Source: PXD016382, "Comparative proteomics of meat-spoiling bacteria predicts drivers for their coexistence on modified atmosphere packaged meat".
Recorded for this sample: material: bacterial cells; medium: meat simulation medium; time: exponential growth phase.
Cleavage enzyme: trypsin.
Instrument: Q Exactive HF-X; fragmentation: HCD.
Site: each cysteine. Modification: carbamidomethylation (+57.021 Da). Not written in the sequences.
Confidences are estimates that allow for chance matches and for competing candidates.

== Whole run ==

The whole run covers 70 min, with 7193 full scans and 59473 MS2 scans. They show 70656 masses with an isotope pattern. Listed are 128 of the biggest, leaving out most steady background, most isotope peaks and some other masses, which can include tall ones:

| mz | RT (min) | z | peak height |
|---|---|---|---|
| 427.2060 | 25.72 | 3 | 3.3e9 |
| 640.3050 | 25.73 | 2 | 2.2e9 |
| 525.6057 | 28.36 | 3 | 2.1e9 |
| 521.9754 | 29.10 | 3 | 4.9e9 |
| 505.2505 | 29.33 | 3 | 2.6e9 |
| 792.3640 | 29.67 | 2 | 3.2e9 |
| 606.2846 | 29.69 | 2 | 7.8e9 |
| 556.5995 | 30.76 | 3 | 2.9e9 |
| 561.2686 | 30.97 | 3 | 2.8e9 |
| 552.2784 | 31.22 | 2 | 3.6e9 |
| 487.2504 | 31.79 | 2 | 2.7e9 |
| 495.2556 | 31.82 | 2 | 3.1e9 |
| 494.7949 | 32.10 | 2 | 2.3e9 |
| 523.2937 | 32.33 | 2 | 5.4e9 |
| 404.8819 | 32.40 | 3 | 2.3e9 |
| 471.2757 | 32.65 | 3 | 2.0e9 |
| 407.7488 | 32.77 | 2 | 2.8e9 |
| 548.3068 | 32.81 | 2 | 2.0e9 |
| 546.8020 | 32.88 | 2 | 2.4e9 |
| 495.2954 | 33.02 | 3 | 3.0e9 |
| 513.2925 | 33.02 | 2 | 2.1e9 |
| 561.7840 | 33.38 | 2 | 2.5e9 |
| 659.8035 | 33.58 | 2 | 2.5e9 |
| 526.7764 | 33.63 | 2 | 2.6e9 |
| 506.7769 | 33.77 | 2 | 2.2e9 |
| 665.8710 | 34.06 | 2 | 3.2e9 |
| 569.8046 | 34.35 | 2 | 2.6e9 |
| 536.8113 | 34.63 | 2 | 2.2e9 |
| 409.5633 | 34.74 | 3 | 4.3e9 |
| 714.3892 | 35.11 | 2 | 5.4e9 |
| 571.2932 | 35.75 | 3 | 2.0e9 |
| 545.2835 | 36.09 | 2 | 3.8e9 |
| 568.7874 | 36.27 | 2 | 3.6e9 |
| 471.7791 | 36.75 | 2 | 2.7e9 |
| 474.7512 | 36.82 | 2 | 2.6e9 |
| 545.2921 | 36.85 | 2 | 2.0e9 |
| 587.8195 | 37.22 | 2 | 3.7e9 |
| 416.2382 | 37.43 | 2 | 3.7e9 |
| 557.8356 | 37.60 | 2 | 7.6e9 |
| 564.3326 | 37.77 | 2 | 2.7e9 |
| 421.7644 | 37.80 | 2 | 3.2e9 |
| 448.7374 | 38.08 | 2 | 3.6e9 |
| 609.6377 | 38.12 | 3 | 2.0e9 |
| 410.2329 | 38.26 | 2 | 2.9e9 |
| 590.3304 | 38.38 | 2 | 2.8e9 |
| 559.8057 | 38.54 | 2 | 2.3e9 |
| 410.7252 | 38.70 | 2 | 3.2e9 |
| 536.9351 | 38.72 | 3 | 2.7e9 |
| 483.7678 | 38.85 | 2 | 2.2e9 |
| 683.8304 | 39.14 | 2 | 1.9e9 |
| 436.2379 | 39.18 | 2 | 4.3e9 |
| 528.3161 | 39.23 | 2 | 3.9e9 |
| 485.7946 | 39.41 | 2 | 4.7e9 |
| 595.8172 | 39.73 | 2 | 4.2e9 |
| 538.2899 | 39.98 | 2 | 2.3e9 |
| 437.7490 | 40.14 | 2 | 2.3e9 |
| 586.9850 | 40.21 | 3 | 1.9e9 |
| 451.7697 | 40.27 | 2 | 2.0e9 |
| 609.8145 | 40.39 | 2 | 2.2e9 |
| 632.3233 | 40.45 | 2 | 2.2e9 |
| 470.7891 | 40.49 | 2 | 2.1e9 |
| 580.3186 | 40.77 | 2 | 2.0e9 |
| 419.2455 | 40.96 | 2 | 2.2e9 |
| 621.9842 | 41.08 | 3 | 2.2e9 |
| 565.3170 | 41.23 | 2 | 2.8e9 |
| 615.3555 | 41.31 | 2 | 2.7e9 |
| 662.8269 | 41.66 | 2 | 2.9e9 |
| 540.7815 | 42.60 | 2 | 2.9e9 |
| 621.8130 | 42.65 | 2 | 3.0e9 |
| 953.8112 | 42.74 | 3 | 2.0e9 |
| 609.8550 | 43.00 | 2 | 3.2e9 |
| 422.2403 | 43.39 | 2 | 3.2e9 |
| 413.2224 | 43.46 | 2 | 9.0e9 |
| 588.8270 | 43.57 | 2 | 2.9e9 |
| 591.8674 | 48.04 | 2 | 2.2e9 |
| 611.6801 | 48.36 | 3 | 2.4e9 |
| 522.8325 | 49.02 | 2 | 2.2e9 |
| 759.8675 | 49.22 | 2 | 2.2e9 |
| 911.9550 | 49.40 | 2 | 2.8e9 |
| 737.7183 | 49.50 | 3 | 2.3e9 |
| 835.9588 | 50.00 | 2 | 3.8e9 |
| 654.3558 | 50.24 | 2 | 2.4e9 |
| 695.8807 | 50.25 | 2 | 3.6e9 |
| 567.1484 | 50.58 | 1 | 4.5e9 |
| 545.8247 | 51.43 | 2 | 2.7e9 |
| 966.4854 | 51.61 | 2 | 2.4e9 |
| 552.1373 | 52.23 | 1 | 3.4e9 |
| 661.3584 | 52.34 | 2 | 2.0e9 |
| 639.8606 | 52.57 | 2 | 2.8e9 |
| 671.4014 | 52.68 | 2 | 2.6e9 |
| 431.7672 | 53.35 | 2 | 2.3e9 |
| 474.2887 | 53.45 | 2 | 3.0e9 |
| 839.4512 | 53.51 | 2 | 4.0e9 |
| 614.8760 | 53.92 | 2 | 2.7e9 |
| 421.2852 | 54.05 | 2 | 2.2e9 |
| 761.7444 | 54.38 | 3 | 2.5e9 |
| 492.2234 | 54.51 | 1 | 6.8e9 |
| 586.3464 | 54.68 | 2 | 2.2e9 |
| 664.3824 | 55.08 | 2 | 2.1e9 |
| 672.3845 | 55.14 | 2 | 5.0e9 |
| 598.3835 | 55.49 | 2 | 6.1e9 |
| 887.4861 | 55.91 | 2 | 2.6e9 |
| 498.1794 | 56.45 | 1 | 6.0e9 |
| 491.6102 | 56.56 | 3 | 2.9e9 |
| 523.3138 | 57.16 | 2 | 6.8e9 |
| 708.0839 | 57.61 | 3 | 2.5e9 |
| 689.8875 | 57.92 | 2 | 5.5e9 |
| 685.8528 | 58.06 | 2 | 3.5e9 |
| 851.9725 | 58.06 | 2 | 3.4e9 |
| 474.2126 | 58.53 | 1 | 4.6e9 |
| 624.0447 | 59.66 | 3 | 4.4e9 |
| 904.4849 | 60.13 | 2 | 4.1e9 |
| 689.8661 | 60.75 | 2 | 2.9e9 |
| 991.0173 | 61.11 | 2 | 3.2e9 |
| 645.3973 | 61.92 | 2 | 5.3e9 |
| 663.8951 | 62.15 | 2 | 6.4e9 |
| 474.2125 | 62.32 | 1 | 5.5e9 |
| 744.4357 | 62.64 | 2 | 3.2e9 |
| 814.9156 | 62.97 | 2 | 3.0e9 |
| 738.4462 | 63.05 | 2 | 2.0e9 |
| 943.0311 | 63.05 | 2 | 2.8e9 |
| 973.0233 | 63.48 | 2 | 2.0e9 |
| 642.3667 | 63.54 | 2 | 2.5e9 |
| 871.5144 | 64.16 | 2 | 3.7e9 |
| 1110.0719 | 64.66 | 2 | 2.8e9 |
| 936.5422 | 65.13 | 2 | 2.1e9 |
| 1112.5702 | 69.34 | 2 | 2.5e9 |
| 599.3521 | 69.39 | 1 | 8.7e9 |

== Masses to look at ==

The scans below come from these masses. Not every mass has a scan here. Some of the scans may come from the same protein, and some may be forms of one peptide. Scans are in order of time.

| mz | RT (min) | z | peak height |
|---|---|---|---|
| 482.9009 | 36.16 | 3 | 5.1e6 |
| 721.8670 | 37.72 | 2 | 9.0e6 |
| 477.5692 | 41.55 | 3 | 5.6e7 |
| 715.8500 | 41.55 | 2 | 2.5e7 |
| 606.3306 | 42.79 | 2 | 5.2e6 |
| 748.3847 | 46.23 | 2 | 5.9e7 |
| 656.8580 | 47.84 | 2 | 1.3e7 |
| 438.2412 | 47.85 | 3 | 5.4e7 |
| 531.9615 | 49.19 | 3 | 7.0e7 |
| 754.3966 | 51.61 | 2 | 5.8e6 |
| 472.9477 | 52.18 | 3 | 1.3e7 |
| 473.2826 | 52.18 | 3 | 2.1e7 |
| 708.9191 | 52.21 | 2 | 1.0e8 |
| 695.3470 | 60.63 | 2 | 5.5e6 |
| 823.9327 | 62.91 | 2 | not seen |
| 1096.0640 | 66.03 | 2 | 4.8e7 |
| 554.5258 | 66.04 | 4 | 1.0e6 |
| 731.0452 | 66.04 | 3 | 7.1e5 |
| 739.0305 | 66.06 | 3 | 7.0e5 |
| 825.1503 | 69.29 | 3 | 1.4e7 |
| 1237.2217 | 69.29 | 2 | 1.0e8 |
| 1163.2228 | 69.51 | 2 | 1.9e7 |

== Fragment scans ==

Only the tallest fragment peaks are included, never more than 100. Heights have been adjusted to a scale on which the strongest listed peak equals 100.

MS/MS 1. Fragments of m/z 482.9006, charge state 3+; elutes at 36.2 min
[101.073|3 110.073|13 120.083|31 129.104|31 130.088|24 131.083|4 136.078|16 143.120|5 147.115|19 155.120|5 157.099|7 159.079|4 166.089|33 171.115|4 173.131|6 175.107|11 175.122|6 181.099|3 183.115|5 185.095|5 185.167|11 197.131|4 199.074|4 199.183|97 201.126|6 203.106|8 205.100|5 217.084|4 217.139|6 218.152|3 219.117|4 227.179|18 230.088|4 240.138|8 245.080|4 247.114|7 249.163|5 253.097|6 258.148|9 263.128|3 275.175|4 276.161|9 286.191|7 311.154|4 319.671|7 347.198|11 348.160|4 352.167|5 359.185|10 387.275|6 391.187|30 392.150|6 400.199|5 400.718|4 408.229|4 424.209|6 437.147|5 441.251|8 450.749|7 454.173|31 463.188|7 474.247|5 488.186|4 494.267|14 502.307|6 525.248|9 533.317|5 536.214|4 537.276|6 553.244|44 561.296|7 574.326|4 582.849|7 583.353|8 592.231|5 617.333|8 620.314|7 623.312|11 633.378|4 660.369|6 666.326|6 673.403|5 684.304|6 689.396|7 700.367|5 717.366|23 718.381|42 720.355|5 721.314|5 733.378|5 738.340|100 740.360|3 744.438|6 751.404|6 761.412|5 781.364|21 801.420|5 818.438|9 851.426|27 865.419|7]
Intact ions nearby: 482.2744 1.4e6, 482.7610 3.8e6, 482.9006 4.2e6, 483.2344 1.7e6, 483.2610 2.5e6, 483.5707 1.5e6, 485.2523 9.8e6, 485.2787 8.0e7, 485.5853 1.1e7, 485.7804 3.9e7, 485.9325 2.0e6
Peak identities: 147.115 [y1] | 408.229 [y3] | 537.276 [y4] | 684.304 [y5] | 781.364 [y6] | 391.187 [y6 2+] | 623.312 [y10 2+] | 454.173 [b4] | 553.244 [b5] | 666.326 [b6] | 129.104 [y1-H2O] | 130.088 [y1-NH3] | 620.314 [y5-CH4SO] | 717.366 [y6-CH4SO] | 359.185 [y6-CH4SO 2+] | 437.147 [b4-NH3] | 536.214 [b5-NH3] | 311.154 [a3] | 525.248 [a5] | 352.167 [int(HDV)] | 488.186 [int(PM(+15.99)EN)] | 110.073 [Imm-H] | 120.083 [Imm-F]
Assignment: NSHDVIPM(+15.99)ENFK
Match confidence: very high, 99%
Competing matches: none
Protein: 23S rRNA (Uracil(1939)-C(5))-methyltransferase RlmD (rlmD, A0AAW8R6R8)

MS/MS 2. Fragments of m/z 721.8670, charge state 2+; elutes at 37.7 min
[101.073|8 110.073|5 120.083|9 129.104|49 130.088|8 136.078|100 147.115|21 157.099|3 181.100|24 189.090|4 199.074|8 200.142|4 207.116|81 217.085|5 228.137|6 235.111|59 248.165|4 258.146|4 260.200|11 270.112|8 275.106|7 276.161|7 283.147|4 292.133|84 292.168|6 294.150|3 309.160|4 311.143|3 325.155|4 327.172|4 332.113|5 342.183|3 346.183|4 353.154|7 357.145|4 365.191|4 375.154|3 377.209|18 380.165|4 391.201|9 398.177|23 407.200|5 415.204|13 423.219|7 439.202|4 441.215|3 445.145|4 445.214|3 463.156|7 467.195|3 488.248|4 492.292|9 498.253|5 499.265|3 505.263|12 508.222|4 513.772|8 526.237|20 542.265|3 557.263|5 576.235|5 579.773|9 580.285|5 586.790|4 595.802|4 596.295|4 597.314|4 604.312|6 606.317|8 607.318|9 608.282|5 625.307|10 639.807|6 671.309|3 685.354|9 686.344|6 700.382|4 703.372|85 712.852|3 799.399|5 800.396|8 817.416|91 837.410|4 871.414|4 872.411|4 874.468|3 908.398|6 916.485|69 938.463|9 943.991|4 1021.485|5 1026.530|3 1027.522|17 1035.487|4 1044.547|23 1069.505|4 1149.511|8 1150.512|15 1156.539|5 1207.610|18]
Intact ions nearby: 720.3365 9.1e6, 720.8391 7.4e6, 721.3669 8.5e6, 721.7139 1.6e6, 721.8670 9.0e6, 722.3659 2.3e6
Peak identities: 147.115 [y1] | 276.161 [y2] | 377.209 [y3] | 606.317 [y5] | 703.372 [y6] | 817.416 [y7] | 916.485 [y8] | 1044.547 [y9] | 1207.610 [y10] | 604.312 [y10 2+] | 235.111 [b2] | 398.177 [b3] | 526.237 [b4] | 625.307 [b5] | 129.104 [y1-H2O] | 130.088 [y1-NH3] | 258.146 [y2-H2O] | 685.354 [y6-H2O] | 686.344 [y6-NH3] | 799.399 [y7-H2O] | 800.396 [y7-NH3] | 1026.530 [y9-H2O] | 1027.522 [y9-NH3] | 513.772 [y9-H2O 2+] | 595.802 [y10-NH3 2+] | 380.165 [b3-H2O] | 508.222 [b4-H2O] | 608.282 [b5-NH3] | 207.116 [a2] | 597.314 [a5] | 712.852 [parent-NH3 2+] | 200.142 [int(QV-CO)] | 228.137 [int(QV)] | 283.147 [int(FY-CO)] | 292.133 [int(YQ)] | 309.160 [int(PTQ-H2O)] | 311.143 [int(FY)] | 327.172 [int(PTQ)] | 342.183 [int(QVN)] | 391.201 [int(YQV)] | 439.202 [int(FYQ)] | 441.215 [int(NPTQ)] | 557.263 [int(PTQTE)] | 101.073 [Imm-Q] | 120.083 [Imm-F] | 136.078 [Imm-Y] | 607.318 [y5 iso1]
Assignment: SFYQVNPTQTEK via the M+1 peak
Match confidence: very high, 99%
Competing matches: none
Protein: 23S rRNA (Uracil(1939)-C(5))-methyltransferase RlmD (rlmD, A0AAW8R6R8)

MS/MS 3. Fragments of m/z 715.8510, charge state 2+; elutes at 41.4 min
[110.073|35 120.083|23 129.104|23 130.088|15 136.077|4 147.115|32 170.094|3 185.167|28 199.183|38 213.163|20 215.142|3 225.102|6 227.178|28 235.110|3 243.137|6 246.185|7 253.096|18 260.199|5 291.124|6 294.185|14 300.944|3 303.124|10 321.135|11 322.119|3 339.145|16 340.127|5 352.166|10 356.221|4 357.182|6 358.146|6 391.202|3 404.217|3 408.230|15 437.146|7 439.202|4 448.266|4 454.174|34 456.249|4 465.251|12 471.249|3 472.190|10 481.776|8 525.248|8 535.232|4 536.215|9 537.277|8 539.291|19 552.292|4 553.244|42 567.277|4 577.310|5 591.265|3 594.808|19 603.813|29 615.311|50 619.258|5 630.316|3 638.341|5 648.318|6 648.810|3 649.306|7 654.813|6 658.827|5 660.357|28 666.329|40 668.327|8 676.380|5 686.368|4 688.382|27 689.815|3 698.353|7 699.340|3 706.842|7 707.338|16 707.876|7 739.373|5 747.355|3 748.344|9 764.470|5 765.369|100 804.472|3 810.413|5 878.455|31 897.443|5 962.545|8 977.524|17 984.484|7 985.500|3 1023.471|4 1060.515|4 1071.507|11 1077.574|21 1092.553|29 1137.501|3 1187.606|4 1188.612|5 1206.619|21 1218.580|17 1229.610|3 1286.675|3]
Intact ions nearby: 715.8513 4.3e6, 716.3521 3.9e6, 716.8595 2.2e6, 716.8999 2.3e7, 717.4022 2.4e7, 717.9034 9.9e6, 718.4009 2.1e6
Relative to scan 1, this peptide measures about 15.99 Da lighter. Shared peaks include that scan's b4, b5, b6, y1, y3 and y4. Moved by the same mass, divided by the ion's charge: scan 1's y6 to 765.369, y10 2+ to 615.311.
Peak identities: 147.115 [y1] | 294.185 [y2] | 408.230 [y3] | 537.277 [y4] | 765.369 [y6] | 878.455 [y7] | 977.524 [y8] | 1092.553 [y9] | 1229.610 [y10] | 615.311 [y10 2+] | 658.827 [y11 2+] | 339.145 [b3] | 454.174 [b4] | 553.244 [b5] | 666.329 [b6] | 1023.471 [b9] | 129.104 [y1-H2O] | 130.088 [y1-NH3] | 391.202 [y3-NH3] | 747.355 [y6-H2O] | 748.344 [y6-NH3] | 321.135 [b3-H2O] | 322.119 [b3-NH3] | 437.146 [b4-NH3] | 535.232 [b5-H2O] | 536.215 [b5-NH3] | 648.318 [b6-H2O] | 649.306 [b6-NH3] | 439.202 [b8-NH3 2+] | 525.248 [a5] | 706.842 [parent-H2O 2+] | 707.338 [parent-NH3 2+] | 185.167 [int(VI-CO)] | 213.163 [int(VI)] | 225.102 [int(SH)] | 253.096 [int(HD)] | 340.127 [int(SHD)] | 352.166 [int(HDV)] | 358.146 [int(PME)] | 465.251 [int(HDVI)] | 472.190 [int(PMEN)] | 619.258 [int(PMENF)] | 110.073 [Imm-H] | 120.083 [Imm-F]
Assignment: NSHDVIPMENFK
Match confidence: very high, 99%
Competing matches: none
Protein: 23S rRNA (Uracil(1939)-C(5))-methyltransferase RlmD (rlmD, A0AAW8R6R8)

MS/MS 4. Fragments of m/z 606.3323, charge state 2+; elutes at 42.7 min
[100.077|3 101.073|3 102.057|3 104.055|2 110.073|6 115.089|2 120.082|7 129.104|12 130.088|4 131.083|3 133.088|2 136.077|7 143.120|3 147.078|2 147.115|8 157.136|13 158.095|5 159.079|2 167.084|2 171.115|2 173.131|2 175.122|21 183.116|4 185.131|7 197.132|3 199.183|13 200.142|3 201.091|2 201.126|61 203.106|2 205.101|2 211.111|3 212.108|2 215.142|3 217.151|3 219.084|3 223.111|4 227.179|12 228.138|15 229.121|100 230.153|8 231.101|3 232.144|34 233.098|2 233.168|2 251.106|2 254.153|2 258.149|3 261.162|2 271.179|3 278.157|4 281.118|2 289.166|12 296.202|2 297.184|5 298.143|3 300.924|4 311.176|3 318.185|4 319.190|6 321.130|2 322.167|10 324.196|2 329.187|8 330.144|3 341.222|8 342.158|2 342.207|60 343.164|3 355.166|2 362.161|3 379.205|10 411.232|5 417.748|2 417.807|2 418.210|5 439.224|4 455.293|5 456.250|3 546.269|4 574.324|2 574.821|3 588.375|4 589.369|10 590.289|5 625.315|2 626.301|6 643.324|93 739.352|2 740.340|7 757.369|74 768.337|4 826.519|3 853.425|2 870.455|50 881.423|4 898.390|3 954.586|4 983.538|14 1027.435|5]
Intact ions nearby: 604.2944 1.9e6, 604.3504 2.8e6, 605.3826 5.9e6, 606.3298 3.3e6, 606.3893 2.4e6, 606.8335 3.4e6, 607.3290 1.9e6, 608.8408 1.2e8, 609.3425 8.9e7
Peak identities: 175.122 [y1] | 289.166 [y2] | 418.210 [y3] | 546.269 [y4] | 643.324 [y5] | 322.167 [y5 2+] | 757.369 [y6] | 870.455 [y7] | 983.538 [y8] | 229.121 [b2] | 342.207 [b3] | 455.293 [b4] | 158.095 [y1-NH3] | 625.315 [y5-H2O] | 626.301 [y5-NH3] | 739.352 [y6-H2O] | 740.340 [y6-NH3] | 853.425 [y7-NH3] | 211.111 [b2-H2O] | 324.196 [b3-H2O] | 201.126 [a2] | 199.183 [int(LL-CO)] | 200.142 [int(LN-CO)] | 212.108 [int(NP)] | 227.179 [int(LL)] | 228.138 [int(LN)] | 341.222 [int(LLN)] | 355.166 [int(PQE)] | 101.073 [Imm-Q] | 102.057 [Imm-E]
Assignment: DLLLNPQENR
Match confidence: very high, 99%
Competing matches: none
Protein: DNA mismatch repair protein MutT (CKN69_09520, A0A7Z8CWY3)

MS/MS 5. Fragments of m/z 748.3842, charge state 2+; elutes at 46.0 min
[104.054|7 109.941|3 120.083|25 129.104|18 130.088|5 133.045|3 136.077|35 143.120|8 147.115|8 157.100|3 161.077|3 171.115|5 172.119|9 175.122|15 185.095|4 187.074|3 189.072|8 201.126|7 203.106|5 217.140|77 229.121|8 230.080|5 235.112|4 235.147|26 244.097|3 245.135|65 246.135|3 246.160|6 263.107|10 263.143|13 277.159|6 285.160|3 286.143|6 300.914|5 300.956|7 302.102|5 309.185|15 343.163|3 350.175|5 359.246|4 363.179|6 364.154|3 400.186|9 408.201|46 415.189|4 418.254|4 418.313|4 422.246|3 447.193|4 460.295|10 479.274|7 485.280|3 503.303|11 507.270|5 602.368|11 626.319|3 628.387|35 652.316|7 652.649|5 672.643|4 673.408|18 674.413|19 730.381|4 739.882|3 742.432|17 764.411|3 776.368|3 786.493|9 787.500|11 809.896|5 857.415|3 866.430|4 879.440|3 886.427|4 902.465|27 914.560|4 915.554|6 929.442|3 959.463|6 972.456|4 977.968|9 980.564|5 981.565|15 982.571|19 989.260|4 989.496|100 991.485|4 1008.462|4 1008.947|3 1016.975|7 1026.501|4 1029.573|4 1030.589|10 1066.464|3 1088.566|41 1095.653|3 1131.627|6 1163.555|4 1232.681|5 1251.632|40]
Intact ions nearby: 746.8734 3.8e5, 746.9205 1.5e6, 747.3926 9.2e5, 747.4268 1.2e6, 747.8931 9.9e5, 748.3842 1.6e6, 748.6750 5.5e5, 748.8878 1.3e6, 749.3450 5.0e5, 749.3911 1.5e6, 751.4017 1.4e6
Peak identities: 175.122 [y1] | 246.160 [y2] | 359.246 [y3] | 460.295 [y4] | 628.387 [y6] | 742.432 [y7] | 902.465 [y8] | 989.496 [y9] | 1088.566 [y10] | 1251.632 [y11] | 626.319 [y11 2+] | 245.135 [b2] | 408.201 [b3] | 507.270 [b4] | 217.140 [a2] | 479.274 [a4] | 235.147 [int(YV-CO)] | 263.143 [int(YV)] | 277.159 [int(IY)] | 350.175 [int(YVS)] | 104.054 [Imm-M] | 133.045 [Imm-C(cam)] | 136.077 [Imm-Y]
Assignment: MIYVSCNPATLAR
Match confidence: very high, 99%
Competing matches: none
Protein: 23S rRNA (Uracil(1939)-C(5))-methyltransferase RlmD (rlmD, A0AAW8R6R8)
Likely interfering peptide: FDTTDQLAVNTIR (2+, m/z 747.40): 263.107 [b2] | 364.154 [b3] | 503.303 [y4] | 602.368 [y5] | 673.408 [y6] | 786.493 [y7] | 914.560 [y8] | 991.485 [b9]

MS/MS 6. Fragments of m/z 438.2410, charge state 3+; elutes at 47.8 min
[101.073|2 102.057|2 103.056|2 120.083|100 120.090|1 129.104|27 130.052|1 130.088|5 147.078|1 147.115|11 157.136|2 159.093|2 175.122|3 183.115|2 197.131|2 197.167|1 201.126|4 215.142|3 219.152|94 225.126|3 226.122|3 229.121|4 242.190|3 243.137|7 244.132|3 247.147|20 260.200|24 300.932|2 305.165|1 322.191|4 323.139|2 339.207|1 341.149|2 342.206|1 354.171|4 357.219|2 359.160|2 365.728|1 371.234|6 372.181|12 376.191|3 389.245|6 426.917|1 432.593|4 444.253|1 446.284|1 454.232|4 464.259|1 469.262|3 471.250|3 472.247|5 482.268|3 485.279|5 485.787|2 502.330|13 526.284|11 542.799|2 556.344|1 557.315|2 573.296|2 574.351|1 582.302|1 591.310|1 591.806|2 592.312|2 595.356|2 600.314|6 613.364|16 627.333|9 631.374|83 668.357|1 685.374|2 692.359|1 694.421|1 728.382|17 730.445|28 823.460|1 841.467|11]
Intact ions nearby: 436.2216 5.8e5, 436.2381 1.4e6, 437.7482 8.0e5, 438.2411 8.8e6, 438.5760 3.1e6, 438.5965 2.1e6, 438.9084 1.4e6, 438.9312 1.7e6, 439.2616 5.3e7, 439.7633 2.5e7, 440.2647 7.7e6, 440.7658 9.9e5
Peak identities: 175.122 [y1] | 322.191 [y2] | 469.262 [y3] | 526.284 [y4] | 627.333 [y5] | 728.382 [y6] | 841.467 [y7] | 542.799 [y9 2+] | 600.314 [y10 2+] | 229.121 [b2] | 472.247 [b4] | 305.165 [y2-NH3] | 823.460 [y7-H2O] | 591.310 [y10-H2O 2+] | 591.806 [y10-NH3 2+] | 454.232 [b4-H2O] | 201.126 [a2] | 444.253 [a4] | 357.219 [int(DKL)] | 359.160 [int(DDK)] | 120.083 [Imm-F] | 592.312 [y10-NH3 2+ iso1]
Assignment: IDDKLTTGFFR
Match confidence: very high, 99%
Competing matches: none
Protein: 23S rRNA (Uracil(1939)-C(5))-methyltransferase RlmD (rlmD, A0AAW8R6R8)

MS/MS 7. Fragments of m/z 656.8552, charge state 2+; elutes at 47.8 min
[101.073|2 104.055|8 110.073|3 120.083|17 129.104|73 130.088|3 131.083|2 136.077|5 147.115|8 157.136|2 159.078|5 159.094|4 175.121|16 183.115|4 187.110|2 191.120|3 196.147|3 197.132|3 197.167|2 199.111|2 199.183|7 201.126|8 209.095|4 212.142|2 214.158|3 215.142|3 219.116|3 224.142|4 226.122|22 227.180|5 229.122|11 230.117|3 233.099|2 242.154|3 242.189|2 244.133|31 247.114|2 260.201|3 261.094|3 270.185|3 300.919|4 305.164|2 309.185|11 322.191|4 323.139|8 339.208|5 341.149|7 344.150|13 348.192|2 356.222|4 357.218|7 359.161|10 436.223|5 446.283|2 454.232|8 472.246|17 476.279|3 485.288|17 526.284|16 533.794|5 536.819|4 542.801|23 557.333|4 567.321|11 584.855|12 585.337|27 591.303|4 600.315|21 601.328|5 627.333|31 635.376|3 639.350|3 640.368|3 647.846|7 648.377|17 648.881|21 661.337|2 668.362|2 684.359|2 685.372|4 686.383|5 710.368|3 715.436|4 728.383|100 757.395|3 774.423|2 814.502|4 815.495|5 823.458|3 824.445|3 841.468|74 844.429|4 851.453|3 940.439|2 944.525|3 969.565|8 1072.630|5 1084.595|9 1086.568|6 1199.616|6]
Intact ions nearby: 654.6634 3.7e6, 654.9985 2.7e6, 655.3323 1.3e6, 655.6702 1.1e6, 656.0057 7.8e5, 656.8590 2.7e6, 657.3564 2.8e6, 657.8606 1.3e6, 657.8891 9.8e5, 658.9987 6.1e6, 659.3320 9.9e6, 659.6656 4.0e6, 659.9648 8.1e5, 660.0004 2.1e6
The same neutral mass as scan 6, at another charge and at about the same time. Recurring here: scan 6's y1, y2, y4, y5, y6, y7, y9 2+ and y10 2+.
Peak identities: 175.121 [y1] | 322.191 [y2] | 526.284 [y4] | 627.333 [y5] | 728.383 [y6] | 841.468 [y7] | 969.565 [y8] | 485.288 [y8 2+] | 1084.595 [y9] | 542.801 [y9 2+] | 1199.616 [y10] | 600.315 [y10 2+] | 229.122 [b2] | 344.150 [b3] | 472.246 [b4] | 585.337 [b5] | 686.383 [b6] | 305.164 [y2-NH3] | 710.368 [y6-H2O] | 823.458 [y7-H2O] | 824.445 [y7-NH3] | 476.279 [y8-H2O 2+] | 533.794 [y9-H2O 2+] | 591.303 [y10-H2O 2+] | 454.232 [b4-H2O] | 567.321 [b5-H2O] | 201.126 [a2] | 557.333 [a5] | 647.846 [parent-H2O 2+] | 131.083 [int(TG-CO)] | 159.078 [int(TG)] | 197.132 [int(LT-H2O)] | 215.142 [int(LT)] | 242.189 [int(KL)] | 244.133 [int(DK)] | 357.218 [int(DKL)] | 359.161 [int(DDK)] | 120.083 [Imm-F]
Assignment: IDDKLTTGFFR
Match confidence: very high, 99%
Competing matches: none
Protein: 23S rRNA (Uracil(1939)-C(5))-methyltransferase RlmD (rlmD, A0AAW8R6R8)

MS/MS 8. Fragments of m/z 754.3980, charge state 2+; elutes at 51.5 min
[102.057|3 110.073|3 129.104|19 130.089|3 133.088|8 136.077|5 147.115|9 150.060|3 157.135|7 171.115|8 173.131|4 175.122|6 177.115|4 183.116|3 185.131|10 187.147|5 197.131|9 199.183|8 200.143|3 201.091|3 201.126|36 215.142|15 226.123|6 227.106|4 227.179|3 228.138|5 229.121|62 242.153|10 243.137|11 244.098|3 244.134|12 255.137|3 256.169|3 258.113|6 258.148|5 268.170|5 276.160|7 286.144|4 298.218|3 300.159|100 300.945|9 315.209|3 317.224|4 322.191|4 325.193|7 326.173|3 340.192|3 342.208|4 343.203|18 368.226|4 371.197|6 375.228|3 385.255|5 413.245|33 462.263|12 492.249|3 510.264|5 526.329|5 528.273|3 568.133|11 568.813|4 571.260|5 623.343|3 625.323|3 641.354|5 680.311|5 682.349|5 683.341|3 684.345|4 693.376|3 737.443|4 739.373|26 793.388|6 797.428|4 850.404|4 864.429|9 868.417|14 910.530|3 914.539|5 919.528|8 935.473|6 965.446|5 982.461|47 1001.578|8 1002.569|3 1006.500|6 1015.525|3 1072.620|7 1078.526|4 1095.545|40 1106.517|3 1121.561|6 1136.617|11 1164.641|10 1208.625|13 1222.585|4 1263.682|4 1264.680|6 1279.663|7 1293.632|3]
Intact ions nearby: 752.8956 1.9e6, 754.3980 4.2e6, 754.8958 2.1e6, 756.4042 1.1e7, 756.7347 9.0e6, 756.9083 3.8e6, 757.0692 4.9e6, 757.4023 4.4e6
Peak identities: 147.115 [y1] | 276.160 [y2] | 375.228 [y3] | 462.263 [y4] | 625.323 [y5] | 682.349 [y6] | 739.373 [y7] | 868.417 [y8] | 982.461 [y9] | 1095.545 [y10] | 1208.625 [y11] | 1279.663 [y12] | 229.121 [b2] | 300.159 [b3] | 413.245 [b4] | 526.329 [b5] | 129.104 [y1-H2O] | 130.089 [y1-NH3] | 258.148 [y2-H2O] | 850.404 [y8-H2O] | 1078.526 [y10-NH3] | 623.343 [b6-NH3] | 201.126 [a2] | 157.135 [int(LA-CO)] | 185.131 [int(LA)] | 199.183 [int(LL-CO)] | 200.143 [int(LN-CO)] | 227.179 [int(LL)] | 228.138 [int(LN)] | 244.098 [int(NE)] | 298.218 [int(LAL)] | 102.057 [Imm-E] | 136.077 [Imm-Y]
Assignment: DLALLNEGGYSVEK
Match confidence: very high, 99%
Competing matches: none
Protein: 23S rRNA (Uracil(1939)-C(5))-methyltransferase RlmD (rlmD, A0AAW8R6R8)

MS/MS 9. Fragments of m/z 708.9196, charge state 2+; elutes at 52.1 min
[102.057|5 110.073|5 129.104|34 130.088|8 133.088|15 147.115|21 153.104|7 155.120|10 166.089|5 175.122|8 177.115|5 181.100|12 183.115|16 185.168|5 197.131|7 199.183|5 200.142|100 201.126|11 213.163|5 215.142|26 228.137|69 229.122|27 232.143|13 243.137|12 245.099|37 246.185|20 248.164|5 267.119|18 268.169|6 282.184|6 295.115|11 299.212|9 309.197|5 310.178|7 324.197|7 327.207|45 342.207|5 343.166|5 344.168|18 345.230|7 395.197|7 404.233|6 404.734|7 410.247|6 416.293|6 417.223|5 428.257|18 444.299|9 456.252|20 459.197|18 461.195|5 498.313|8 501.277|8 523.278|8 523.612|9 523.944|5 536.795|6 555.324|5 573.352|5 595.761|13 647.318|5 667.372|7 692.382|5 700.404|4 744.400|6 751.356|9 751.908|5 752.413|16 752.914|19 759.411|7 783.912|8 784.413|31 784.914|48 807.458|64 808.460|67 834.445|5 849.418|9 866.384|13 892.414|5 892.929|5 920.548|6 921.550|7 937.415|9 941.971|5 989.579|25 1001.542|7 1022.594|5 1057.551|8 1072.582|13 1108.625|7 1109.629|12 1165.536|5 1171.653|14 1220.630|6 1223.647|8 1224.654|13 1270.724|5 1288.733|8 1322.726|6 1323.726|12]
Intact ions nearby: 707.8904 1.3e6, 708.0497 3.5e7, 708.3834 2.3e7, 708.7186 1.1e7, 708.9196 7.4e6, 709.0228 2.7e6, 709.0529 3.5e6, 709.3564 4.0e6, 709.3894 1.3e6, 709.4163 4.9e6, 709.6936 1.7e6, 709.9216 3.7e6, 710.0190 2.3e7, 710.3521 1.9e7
Peak identities: 147.115 [y1] | 246.185 [y2] | 416.293 [y4] | 989.579 [y9] | 1288.733 [y12] | 299.212 [b3] | 428.257 [b4] | 759.411 [b7] | 1001.542 [b9] | 501.277 [b9 2+] | 1072.582 [b10] | 536.795 [b10 2+] | 1171.653 [b11] | 1270.724 [b12] | 129.104 [y1-H2O] | 130.088 [y1-NH3] | 282.184 [b3-NH3] | 410.247 [b4-H2O] | 700.404 [parent-NH3 2+] | 102.057 [Imm-E]
Assignment: KGLEPSFIEAVVK
Match confidence: high, 90%
Competing matches: none
Protein: 23S rRNA (Uracil(1939)-C(5))-methyltransferase RlmD (rlmD, A0AAW8R6R8)
Likely interfering peptide: NLVEVPM(+15.99)VDSTIPHEVIGR (3+, m/z 707.72): 175.122 [y1] | 228.137 [b2] | 232.143 [y2] | 327.207 [b3] | 345.230 [y3] | 444.299 [y4] | 456.252 [b4] | 555.324 [b5] | 807.458 [y7] | 920.548 [y8] | 1108.625 [y10] | 1322.726 [y12]

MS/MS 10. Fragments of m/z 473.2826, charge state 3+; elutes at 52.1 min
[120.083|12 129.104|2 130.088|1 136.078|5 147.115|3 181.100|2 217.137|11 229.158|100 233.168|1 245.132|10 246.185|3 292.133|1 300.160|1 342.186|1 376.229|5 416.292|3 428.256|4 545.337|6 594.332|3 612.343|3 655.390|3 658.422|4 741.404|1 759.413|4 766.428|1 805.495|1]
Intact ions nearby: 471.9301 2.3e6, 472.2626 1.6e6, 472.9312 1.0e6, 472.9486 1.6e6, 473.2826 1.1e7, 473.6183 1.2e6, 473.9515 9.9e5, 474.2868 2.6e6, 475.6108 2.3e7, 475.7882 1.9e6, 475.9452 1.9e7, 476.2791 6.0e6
Peak identities: 147.115 [y1] | 246.185 [y2] | 416.292 [y4] | 545.337 [y5] | 658.422 [y6] | 805.495 [y7] | 428.256 [b4] | 612.343 [b6] | 759.413 [b7] | 129.104 [y1-H2O] | 130.088 [y1-NH3] | 229.158 [y2-NH3] | 594.332 [b6-H2O] | 741.404 [b7-H2O] | 300.160 [int(GLE)] | 120.083 [Imm-F]
Assignment: KGLEPSFIEAVVK via the M+1 peak
Match confidence: very high, 99%
Competing matches: none
Protein: 23S rRNA (Uracil(1939)-C(5))-methyltransferase RlmD (rlmD, A0AAW8R6R8)

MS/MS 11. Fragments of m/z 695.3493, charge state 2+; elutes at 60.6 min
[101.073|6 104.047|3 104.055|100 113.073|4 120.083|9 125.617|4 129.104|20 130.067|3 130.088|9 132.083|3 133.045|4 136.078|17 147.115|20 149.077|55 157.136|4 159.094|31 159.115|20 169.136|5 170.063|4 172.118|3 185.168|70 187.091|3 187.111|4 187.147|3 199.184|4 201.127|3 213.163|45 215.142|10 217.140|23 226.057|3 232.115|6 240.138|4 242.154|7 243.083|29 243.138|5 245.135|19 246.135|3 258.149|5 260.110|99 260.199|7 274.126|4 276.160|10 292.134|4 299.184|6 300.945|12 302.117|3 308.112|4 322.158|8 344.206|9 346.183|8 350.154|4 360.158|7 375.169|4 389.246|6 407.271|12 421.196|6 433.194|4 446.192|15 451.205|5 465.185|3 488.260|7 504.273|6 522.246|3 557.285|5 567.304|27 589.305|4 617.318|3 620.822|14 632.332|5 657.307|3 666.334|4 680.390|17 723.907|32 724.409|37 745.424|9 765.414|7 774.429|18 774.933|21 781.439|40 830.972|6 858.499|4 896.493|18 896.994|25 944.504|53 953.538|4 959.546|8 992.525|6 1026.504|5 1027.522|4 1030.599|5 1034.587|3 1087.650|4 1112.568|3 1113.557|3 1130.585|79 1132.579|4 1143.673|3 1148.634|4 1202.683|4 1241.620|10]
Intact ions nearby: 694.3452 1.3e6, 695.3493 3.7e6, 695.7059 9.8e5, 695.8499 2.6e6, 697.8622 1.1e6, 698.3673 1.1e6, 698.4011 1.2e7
Peak identities: 147.115 [y1] | 260.199 [y2] | 407.271 [y3] | 567.304 [y4] | 680.390 [y5] | 781.439 [y6] | 944.504 [y7] | 1130.585 [y8] | 260.110 [b2] | 446.192 [b3] | 129.104 [y1-H2O] | 130.088 [y1-NH3] | 1112.568 [y8-H2O] | 1113.557 [y8-NH3] | 557.285 [y8-NH3 2+] | 1241.620 [y9-NH3] | 620.822 [y9-H2O 2+] | 243.083 [b2-NH3] | 232.115 [a2] | 187.147 [int(TL-CO)] | 215.142 [int(TL)] | 274.126 [int(LC)] | 308.112 [int(CF)] | 322.158 [int(WY-CO)] | 350.154 [int(WY)] | 421.196 [int(LCF)] | 433.194 [int(WYT-H2O)] | 451.205 [int(WYT)] | 522.246 [int(TLCF)] | 101.073 [Imm-Q] | 104.055 [Imm-M] | 120.083 [Imm-F] | 133.045 [Imm-C(cam)] | 136.078 [Imm-Y] | 159.094 [Imm-W]
Assignment: MQWYTLCFLK
Match confidence: very high, 99%
Competing matches: none
Protein: DNA mismatch repair protein MutT (CKN69_09520, A0A7Z8CWY3)

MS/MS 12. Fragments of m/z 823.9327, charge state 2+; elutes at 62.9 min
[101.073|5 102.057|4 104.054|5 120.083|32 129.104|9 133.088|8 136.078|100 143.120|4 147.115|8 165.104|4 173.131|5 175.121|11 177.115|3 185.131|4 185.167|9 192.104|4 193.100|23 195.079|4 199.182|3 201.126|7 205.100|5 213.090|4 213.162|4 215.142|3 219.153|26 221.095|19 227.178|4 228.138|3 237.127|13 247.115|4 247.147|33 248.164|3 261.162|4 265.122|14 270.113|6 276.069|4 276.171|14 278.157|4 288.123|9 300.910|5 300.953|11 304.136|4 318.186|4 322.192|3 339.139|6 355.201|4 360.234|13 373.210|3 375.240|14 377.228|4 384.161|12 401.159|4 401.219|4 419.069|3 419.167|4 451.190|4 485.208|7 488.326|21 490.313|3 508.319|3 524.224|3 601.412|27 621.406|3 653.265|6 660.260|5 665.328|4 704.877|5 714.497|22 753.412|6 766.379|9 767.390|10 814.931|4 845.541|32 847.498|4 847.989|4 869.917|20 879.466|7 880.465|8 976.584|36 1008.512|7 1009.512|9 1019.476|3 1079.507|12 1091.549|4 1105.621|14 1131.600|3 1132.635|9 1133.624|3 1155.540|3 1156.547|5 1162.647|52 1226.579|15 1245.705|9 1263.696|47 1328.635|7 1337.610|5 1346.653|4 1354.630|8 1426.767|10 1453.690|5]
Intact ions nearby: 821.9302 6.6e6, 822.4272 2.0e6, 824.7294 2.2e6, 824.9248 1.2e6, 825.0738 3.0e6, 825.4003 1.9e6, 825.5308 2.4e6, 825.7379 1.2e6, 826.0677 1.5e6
Peak identities: 175.121 [y1] | 276.171 [y2] | 375.240 [y3] | 488.326 [y4] | 601.412 [y5] | 714.497 [y6] | 845.541 [y7] | 976.584 [y8] | 1105.621 [y9] | 1162.647 [y10] | 1263.696 [y11] | 1426.767 [y12] | 221.095 [b2] | 384.161 [b3] | 485.208 [b4] | 704.877 [y12-H2O 2+] | 524.224 [b5-H2O] | 653.265 [b6-H2O] | 193.100 [a2] | 814.931 [parent-H2O 2+] | 173.131 [int(VT-CO)] | 185.167 [int(LV-CO)] | 199.182 [int(II-CO)] | 201.126 [int(VT)] | 213.162 [int(LV)] | 227.178 [int(II)] | 237.127 [int(YT-CO)] | 265.122 [int(YT)] | 270.113 [int(TGE-H2O)] | 288.123 [int(TGE)] | 419.167 [int(TGEM)] | 451.190 [int(YTGE)] | 102.057 [Imm-E] | 104.054 [Imm-M] | 136.078 [Imm-Y]
Assignment: GYYTGEMMIILVTR
Match confidence: very high, 99%
Competing matches: none
Protein: 23S rRNA (Uracil(1939)-C(5))-methyltransferase RlmD (rlmD, A0AAW8R6R8)

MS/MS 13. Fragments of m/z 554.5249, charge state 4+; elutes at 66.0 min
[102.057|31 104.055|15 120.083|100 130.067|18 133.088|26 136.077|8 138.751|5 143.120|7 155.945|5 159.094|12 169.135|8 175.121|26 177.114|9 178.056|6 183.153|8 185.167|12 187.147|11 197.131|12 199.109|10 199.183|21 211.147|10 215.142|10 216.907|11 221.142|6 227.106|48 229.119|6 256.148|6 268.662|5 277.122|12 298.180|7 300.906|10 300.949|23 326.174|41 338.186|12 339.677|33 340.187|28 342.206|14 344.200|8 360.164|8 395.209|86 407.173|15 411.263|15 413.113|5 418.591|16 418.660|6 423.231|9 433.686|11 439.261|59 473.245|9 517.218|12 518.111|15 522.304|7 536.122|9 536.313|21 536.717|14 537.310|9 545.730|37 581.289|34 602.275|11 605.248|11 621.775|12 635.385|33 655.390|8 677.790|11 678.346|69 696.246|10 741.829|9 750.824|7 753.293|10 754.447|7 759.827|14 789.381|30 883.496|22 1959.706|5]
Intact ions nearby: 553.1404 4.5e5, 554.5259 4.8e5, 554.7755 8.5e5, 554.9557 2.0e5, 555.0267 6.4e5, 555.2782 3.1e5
Peak identities: 175.121 [y1] | 338.186 [y2] | 395.209 [y3] | 581.289 [y4] | 678.346 [y5] | 339.677 [y5 2+] | 517.218 [y8 2+] | 545.730 [y9 2+] | 602.275 [y10 2+] | 211.147 [b2] | 340.187 [b3] | 439.261 [b4] | 536.313 [b5] | 635.385 [b6] | 407.173 [y6-H2O 2+] | 536.717 [y9-H2O 2+] | 183.153 [a2] | 411.263 [a4] | 169.135 [int(VP-CO)] | 187.147 [int(TI-CO)] | 197.131 [int(VP)] | 199.109 [int(PE-CO)] | 215.142 [int(TI)] | 227.106 [int(PE)] | 229.119 [int(EV)] | 277.122 [int(FE)] | 326.174 [int(PEV)] | 344.200 [int(PVF)] | 413.113 [int(GMAE(+23.96))] | 423.231 [int(PEVP)] | 473.245 [int(PVFE)] | 102.057 [Imm-E] | 104.055 [Imm-M] | 120.083 [Imm-F] | 136.077 [Imm-Y] | 159.094 [Imm-W]
Assignment: LPEVPVFETIGMAEPWGYR + an aluminium ion in place of three protons (+23.958 Da) (site open)
Match confidence: high, 90%
Competing matches: none
Protein: 23S rRNA (Uracil(1939)-C(5))-methyltransferase RlmD (rlmD, A0AAW8R6R8)

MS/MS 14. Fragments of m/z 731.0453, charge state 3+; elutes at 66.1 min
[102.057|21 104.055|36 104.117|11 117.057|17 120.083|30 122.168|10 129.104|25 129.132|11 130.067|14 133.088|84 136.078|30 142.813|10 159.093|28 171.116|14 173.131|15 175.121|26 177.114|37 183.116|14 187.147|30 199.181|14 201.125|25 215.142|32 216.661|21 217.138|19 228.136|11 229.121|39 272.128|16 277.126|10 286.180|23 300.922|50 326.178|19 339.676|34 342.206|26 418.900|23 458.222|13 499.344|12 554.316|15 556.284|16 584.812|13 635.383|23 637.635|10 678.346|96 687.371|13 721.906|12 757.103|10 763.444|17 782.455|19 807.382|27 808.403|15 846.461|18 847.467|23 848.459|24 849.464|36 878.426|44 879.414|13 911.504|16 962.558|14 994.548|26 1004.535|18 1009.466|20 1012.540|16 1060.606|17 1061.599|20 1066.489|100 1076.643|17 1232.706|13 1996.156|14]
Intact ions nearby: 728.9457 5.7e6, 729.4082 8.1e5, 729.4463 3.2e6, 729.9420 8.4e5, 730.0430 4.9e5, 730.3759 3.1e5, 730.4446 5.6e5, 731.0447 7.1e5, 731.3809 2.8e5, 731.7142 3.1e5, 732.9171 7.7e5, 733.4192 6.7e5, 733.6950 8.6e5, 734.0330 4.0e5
Relative to scan 13, this peptide measures about 23.96 Da lighter. Shared peaks include that scan's b6, y1, y5 and y5 2+.
Peak identities: 175.121 [y1] | 678.346 [y5] | 339.676 [y5 2+] | 807.382 [y6] | 878.426 [y7] | 1009.466 [y8] | 1066.489 [y9] | 635.383 [b6] | 782.455 [b7] | 911.504 [b8] | 1012.540 [b9] | 994.548 [b9-H2O] | 102.057 [Imm-E] | 104.055 [Imm-M] | 120.083 [Imm-F] | 136.078 [Imm-Y] | 159.093 [Imm-W]
Assignment: LPEVPVFETIGMAEPWGYR
Match confidence: very high, 99%
Competing matches: none
Protein: 23S rRNA (Uracil(1939)-C(5))-methyltransferase RlmD (rlmD, A0AAW8R6R8)

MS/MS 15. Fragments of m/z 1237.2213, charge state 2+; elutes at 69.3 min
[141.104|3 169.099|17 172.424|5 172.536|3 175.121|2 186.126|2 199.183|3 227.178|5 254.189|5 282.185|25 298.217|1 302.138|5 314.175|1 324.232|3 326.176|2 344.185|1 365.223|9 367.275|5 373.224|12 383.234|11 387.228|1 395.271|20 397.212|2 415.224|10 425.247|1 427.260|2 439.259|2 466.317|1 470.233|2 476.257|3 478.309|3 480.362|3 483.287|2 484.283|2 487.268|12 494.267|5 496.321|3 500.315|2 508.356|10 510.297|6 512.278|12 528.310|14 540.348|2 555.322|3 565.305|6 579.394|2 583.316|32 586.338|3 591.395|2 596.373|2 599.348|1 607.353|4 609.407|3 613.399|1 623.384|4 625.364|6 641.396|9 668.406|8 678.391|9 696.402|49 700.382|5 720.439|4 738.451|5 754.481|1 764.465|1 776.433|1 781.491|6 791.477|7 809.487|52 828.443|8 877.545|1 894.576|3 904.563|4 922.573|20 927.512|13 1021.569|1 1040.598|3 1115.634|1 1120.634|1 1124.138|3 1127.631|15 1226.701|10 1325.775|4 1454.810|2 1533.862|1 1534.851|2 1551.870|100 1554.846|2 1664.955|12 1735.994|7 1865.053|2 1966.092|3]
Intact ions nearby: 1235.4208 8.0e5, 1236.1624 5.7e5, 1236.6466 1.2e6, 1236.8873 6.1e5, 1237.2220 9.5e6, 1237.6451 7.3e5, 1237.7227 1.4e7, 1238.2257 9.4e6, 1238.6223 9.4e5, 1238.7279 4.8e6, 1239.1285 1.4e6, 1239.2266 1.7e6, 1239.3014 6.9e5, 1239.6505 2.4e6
Peak identities: 175.121 [y1] | 373.224 [y3] | 487.268 [y4] | 586.338 [y5] | 700.382 [y6] | 828.443 [y7] | 927.512 [y8] | 1040.598 [y9] | 1127.631 [y10] | 1226.701 [y11] | 1325.775 [y12] | 1454.810 [y13] | 1551.870 [y14] | 776.433 [y14 2+] | 1664.955 [y15] | 1735.994 [y16] | 1865.053 [y17] | 1966.092 [y18] | 1124.138 [y21 2+] | 227.178 [b2] | 324.232 [b3] | 395.271 [b4] | 508.356 [b5] | 609.407 [b6] | 738.451 [b7] | 809.487 [b8] | 922.573 [b9] | 1533.862 [y14-H2O] | 1534.851 [y14-NH3] | 591.395 [b6-H2O] | 720.439 [b7-H2O] | 791.477 [b8-H2O] | 904.563 [b9-H2O] | 199.183 [a2] | 367.275 [a4] | 480.362 [a5] | 781.491 [a8] | 894.576 [a9] | 141.104 [int(PA-CO)] | 169.099 [int(PA)] | 282.185 [int(LPA)] | 302.138 [int(TEA)] | 314.175 [int(EAL)] | 326.176 [int(PEV)] | 344.185 [int(ITE)] | 383.234 [int(PAIT)] | 415.224 [int(AITE)] | 425.247 [int(PEVV)] | 439.259 [int(LPEV)] | 512.278 [int(PAITE)] | 583.316 [int(PAITEA)] | 625.364 [int(PEVVSI)]
Assignment: ILPAITEALPEVVSIVQNVNPTR
Match confidence: very high, 99%
Competing matches: none
Protein: 23S rRNA (Uracil(1939)-C(5))-methyltransferase RlmD (rlmD, A0AAW8R6R8)

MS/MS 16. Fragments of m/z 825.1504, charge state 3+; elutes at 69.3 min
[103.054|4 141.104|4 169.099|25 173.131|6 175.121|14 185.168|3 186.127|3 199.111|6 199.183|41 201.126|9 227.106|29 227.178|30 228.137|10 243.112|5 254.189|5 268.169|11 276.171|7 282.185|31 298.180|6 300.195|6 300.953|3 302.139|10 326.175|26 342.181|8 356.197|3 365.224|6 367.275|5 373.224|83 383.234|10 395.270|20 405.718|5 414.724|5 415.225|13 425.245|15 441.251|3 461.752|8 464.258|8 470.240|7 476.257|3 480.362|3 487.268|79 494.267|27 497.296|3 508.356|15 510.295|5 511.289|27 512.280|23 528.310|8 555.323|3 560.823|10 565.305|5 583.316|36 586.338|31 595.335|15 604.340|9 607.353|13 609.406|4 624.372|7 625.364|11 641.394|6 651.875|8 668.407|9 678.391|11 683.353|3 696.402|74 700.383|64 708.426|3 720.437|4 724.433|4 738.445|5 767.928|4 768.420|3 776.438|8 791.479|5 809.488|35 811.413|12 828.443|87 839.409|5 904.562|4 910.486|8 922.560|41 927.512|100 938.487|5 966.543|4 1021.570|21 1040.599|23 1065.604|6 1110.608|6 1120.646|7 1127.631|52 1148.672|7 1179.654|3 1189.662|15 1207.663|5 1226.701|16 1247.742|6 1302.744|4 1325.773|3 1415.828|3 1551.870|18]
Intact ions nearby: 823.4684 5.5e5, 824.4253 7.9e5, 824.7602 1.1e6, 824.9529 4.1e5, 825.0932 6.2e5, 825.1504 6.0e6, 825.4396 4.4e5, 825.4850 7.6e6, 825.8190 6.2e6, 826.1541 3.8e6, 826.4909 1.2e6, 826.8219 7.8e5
Same neutral mass as scan 15, in a different charge state and at about the same time. Shared peaks include scan 15's y7, y8, y9, y10, y11, y12, y14 and y14 2+.
Peak identities: 175.121 [y1] | 276.171 [y2] | 373.224 [y3] | 487.268 [y4] | 586.338 [y5] | 700.383 [y6] | 828.443 [y7] | 414.724 [y7 2+] | 927.512 [y8] | 464.258 [y8 2+] | 1040.599 [y9] | 1127.631 [y10] | 1226.701 [y11] | 1325.773 [y12] | 1551.870 [y14] | 776.438 [y14 2+] | 227.178 [b2] | 395.270 [b4] | 508.356 [b5] | 609.406 [b6] | 738.445 [b7] | 809.488 [b8] | 1148.672 [b11] | 1247.742 [b12] | 356.197 [y3-NH3] | 470.240 [y4-NH3] | 683.353 [y6-NH3] | 342.181 [y6-NH3 2+] | 811.413 [y7-NH3] | 405.718 [y7-H2O 2+] | 910.486 [y8-NH3] | 1110.608 [y10-NH3] | 767.928 [y14-NH3 2+] | 720.437 [b7-H2O] | 791.479 [b8-H2O] | 904.562 [b9-H2O] | 1415.828 [b14-H2O] | 199.183 [a2] | 367.275 [a4] | 480.362 [a5] | 141.104 [int(PA-CO)] | 169.099 [int(PA)] | 173.131 [int(SI-CO)] | 199.111 [int(PT)] | 201.126 [int(SI)] | 227.106 [int(PE)] | 228.137 [int(VQ)] | 243.112 [int(QN)] | 282.185 [int(LPA)] | 300.195 [int(VSI)] | 302.139 [int(TEA)] | 326.175 [int(PEV)] | 383.234 [int(PAIT)] | 415.225 [int(AITE)] | 425.245 [int(PEVV)] | 441.251 [int(VQNV)] | 512.280 [int(PAITE)] | 583.316 [int(PAITEA)] | 625.364 [int(PEVVSI)]
Assignment: ILPAITEALPEVVSIVQNVNPTR
Match confidence: very high, 99%
Competing matches: none
Protein: 23S rRNA (Uracil(1939)-C(5))-methyltransferase RlmD (rlmD, A0AAW8R6R8)

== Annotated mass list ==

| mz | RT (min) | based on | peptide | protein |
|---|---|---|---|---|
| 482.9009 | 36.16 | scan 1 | NSHDVIPM(+15.99)ENFK | rlmD |
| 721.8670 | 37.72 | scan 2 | SFYQVNPTQTEK via the M+1 peak | rlmD |
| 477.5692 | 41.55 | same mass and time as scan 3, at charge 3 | NSHDVIPMENFK | rlmD |
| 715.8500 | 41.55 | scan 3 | NSHDVIPMENFK | rlmD |
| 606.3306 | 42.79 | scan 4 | DLLLNPQENR | DNA mismatch repair protein MutT (A0A7Z8CWY3) |
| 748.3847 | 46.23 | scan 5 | MIYVSCNPATLAR | rlmD |
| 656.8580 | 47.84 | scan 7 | IDDKLTTGFFR | rlmD |
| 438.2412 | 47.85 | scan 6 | IDDKLTTGFFR | rlmD |
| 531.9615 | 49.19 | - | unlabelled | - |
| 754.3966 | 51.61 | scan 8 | DLALLNEGGYSVEK | rlmD |
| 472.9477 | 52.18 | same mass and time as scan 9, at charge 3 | KGLEPSFIEAVVK | rlmD |
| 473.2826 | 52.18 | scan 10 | KGLEPSFIEAVVK via the M+1 peak | rlmD |
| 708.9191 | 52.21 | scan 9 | KGLEPSFIEAVVK | rlmD |
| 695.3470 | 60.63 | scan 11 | MQWYTLCFLK | DNA mismatch repair protein MutT (A0A7Z8CWY3) |
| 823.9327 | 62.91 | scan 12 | GYYTGEMMIILVTR | rlmD |
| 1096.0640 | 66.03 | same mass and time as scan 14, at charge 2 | LPEVPVFETIGMAEPWGYR | rlmD |
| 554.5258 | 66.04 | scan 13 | LPEVPVFETIGMAEPWGYR plus an aluminium ion in place of three protons (+23.958 Da), site not determined | rlmD |
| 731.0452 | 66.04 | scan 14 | LPEVPVFETIGMAEPWGYR | rlmD |
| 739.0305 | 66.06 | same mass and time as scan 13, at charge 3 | LPEVPVFETIGMAEPWGYR with an aluminium ion in place of three protons (+23.958 Da); the site is not settled | rlmD |
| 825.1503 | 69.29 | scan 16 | ILPAITEALPEVVSIVQNVNPTR | rlmD |
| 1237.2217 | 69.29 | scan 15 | ILPAITEALPEVVSIVQNVNPTR | rlmD |
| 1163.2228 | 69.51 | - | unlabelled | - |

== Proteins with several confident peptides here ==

- Scans 1, 2, 3, 5, 6, 7, 8, 9, 10, 12, 13, 14, 15 and 16: 9 peptides of 23S rRNA (Uracil(1939)-C(5))-methyltransferase RlmD (rlmD, A0AAW8R6R8). These scans cover residues 116-134, 144-154, 156-167, 209-222, 232-254, 287-298, 392-404 and 410-436 of its 458 residues.
- Scans 4 and 11: 2 peptides of DNA mismatch repair protein MutT (CKN69_09520, A0A7Z8CWY3). These scans cover residues 1-10 and 129-138 of its 154 residues.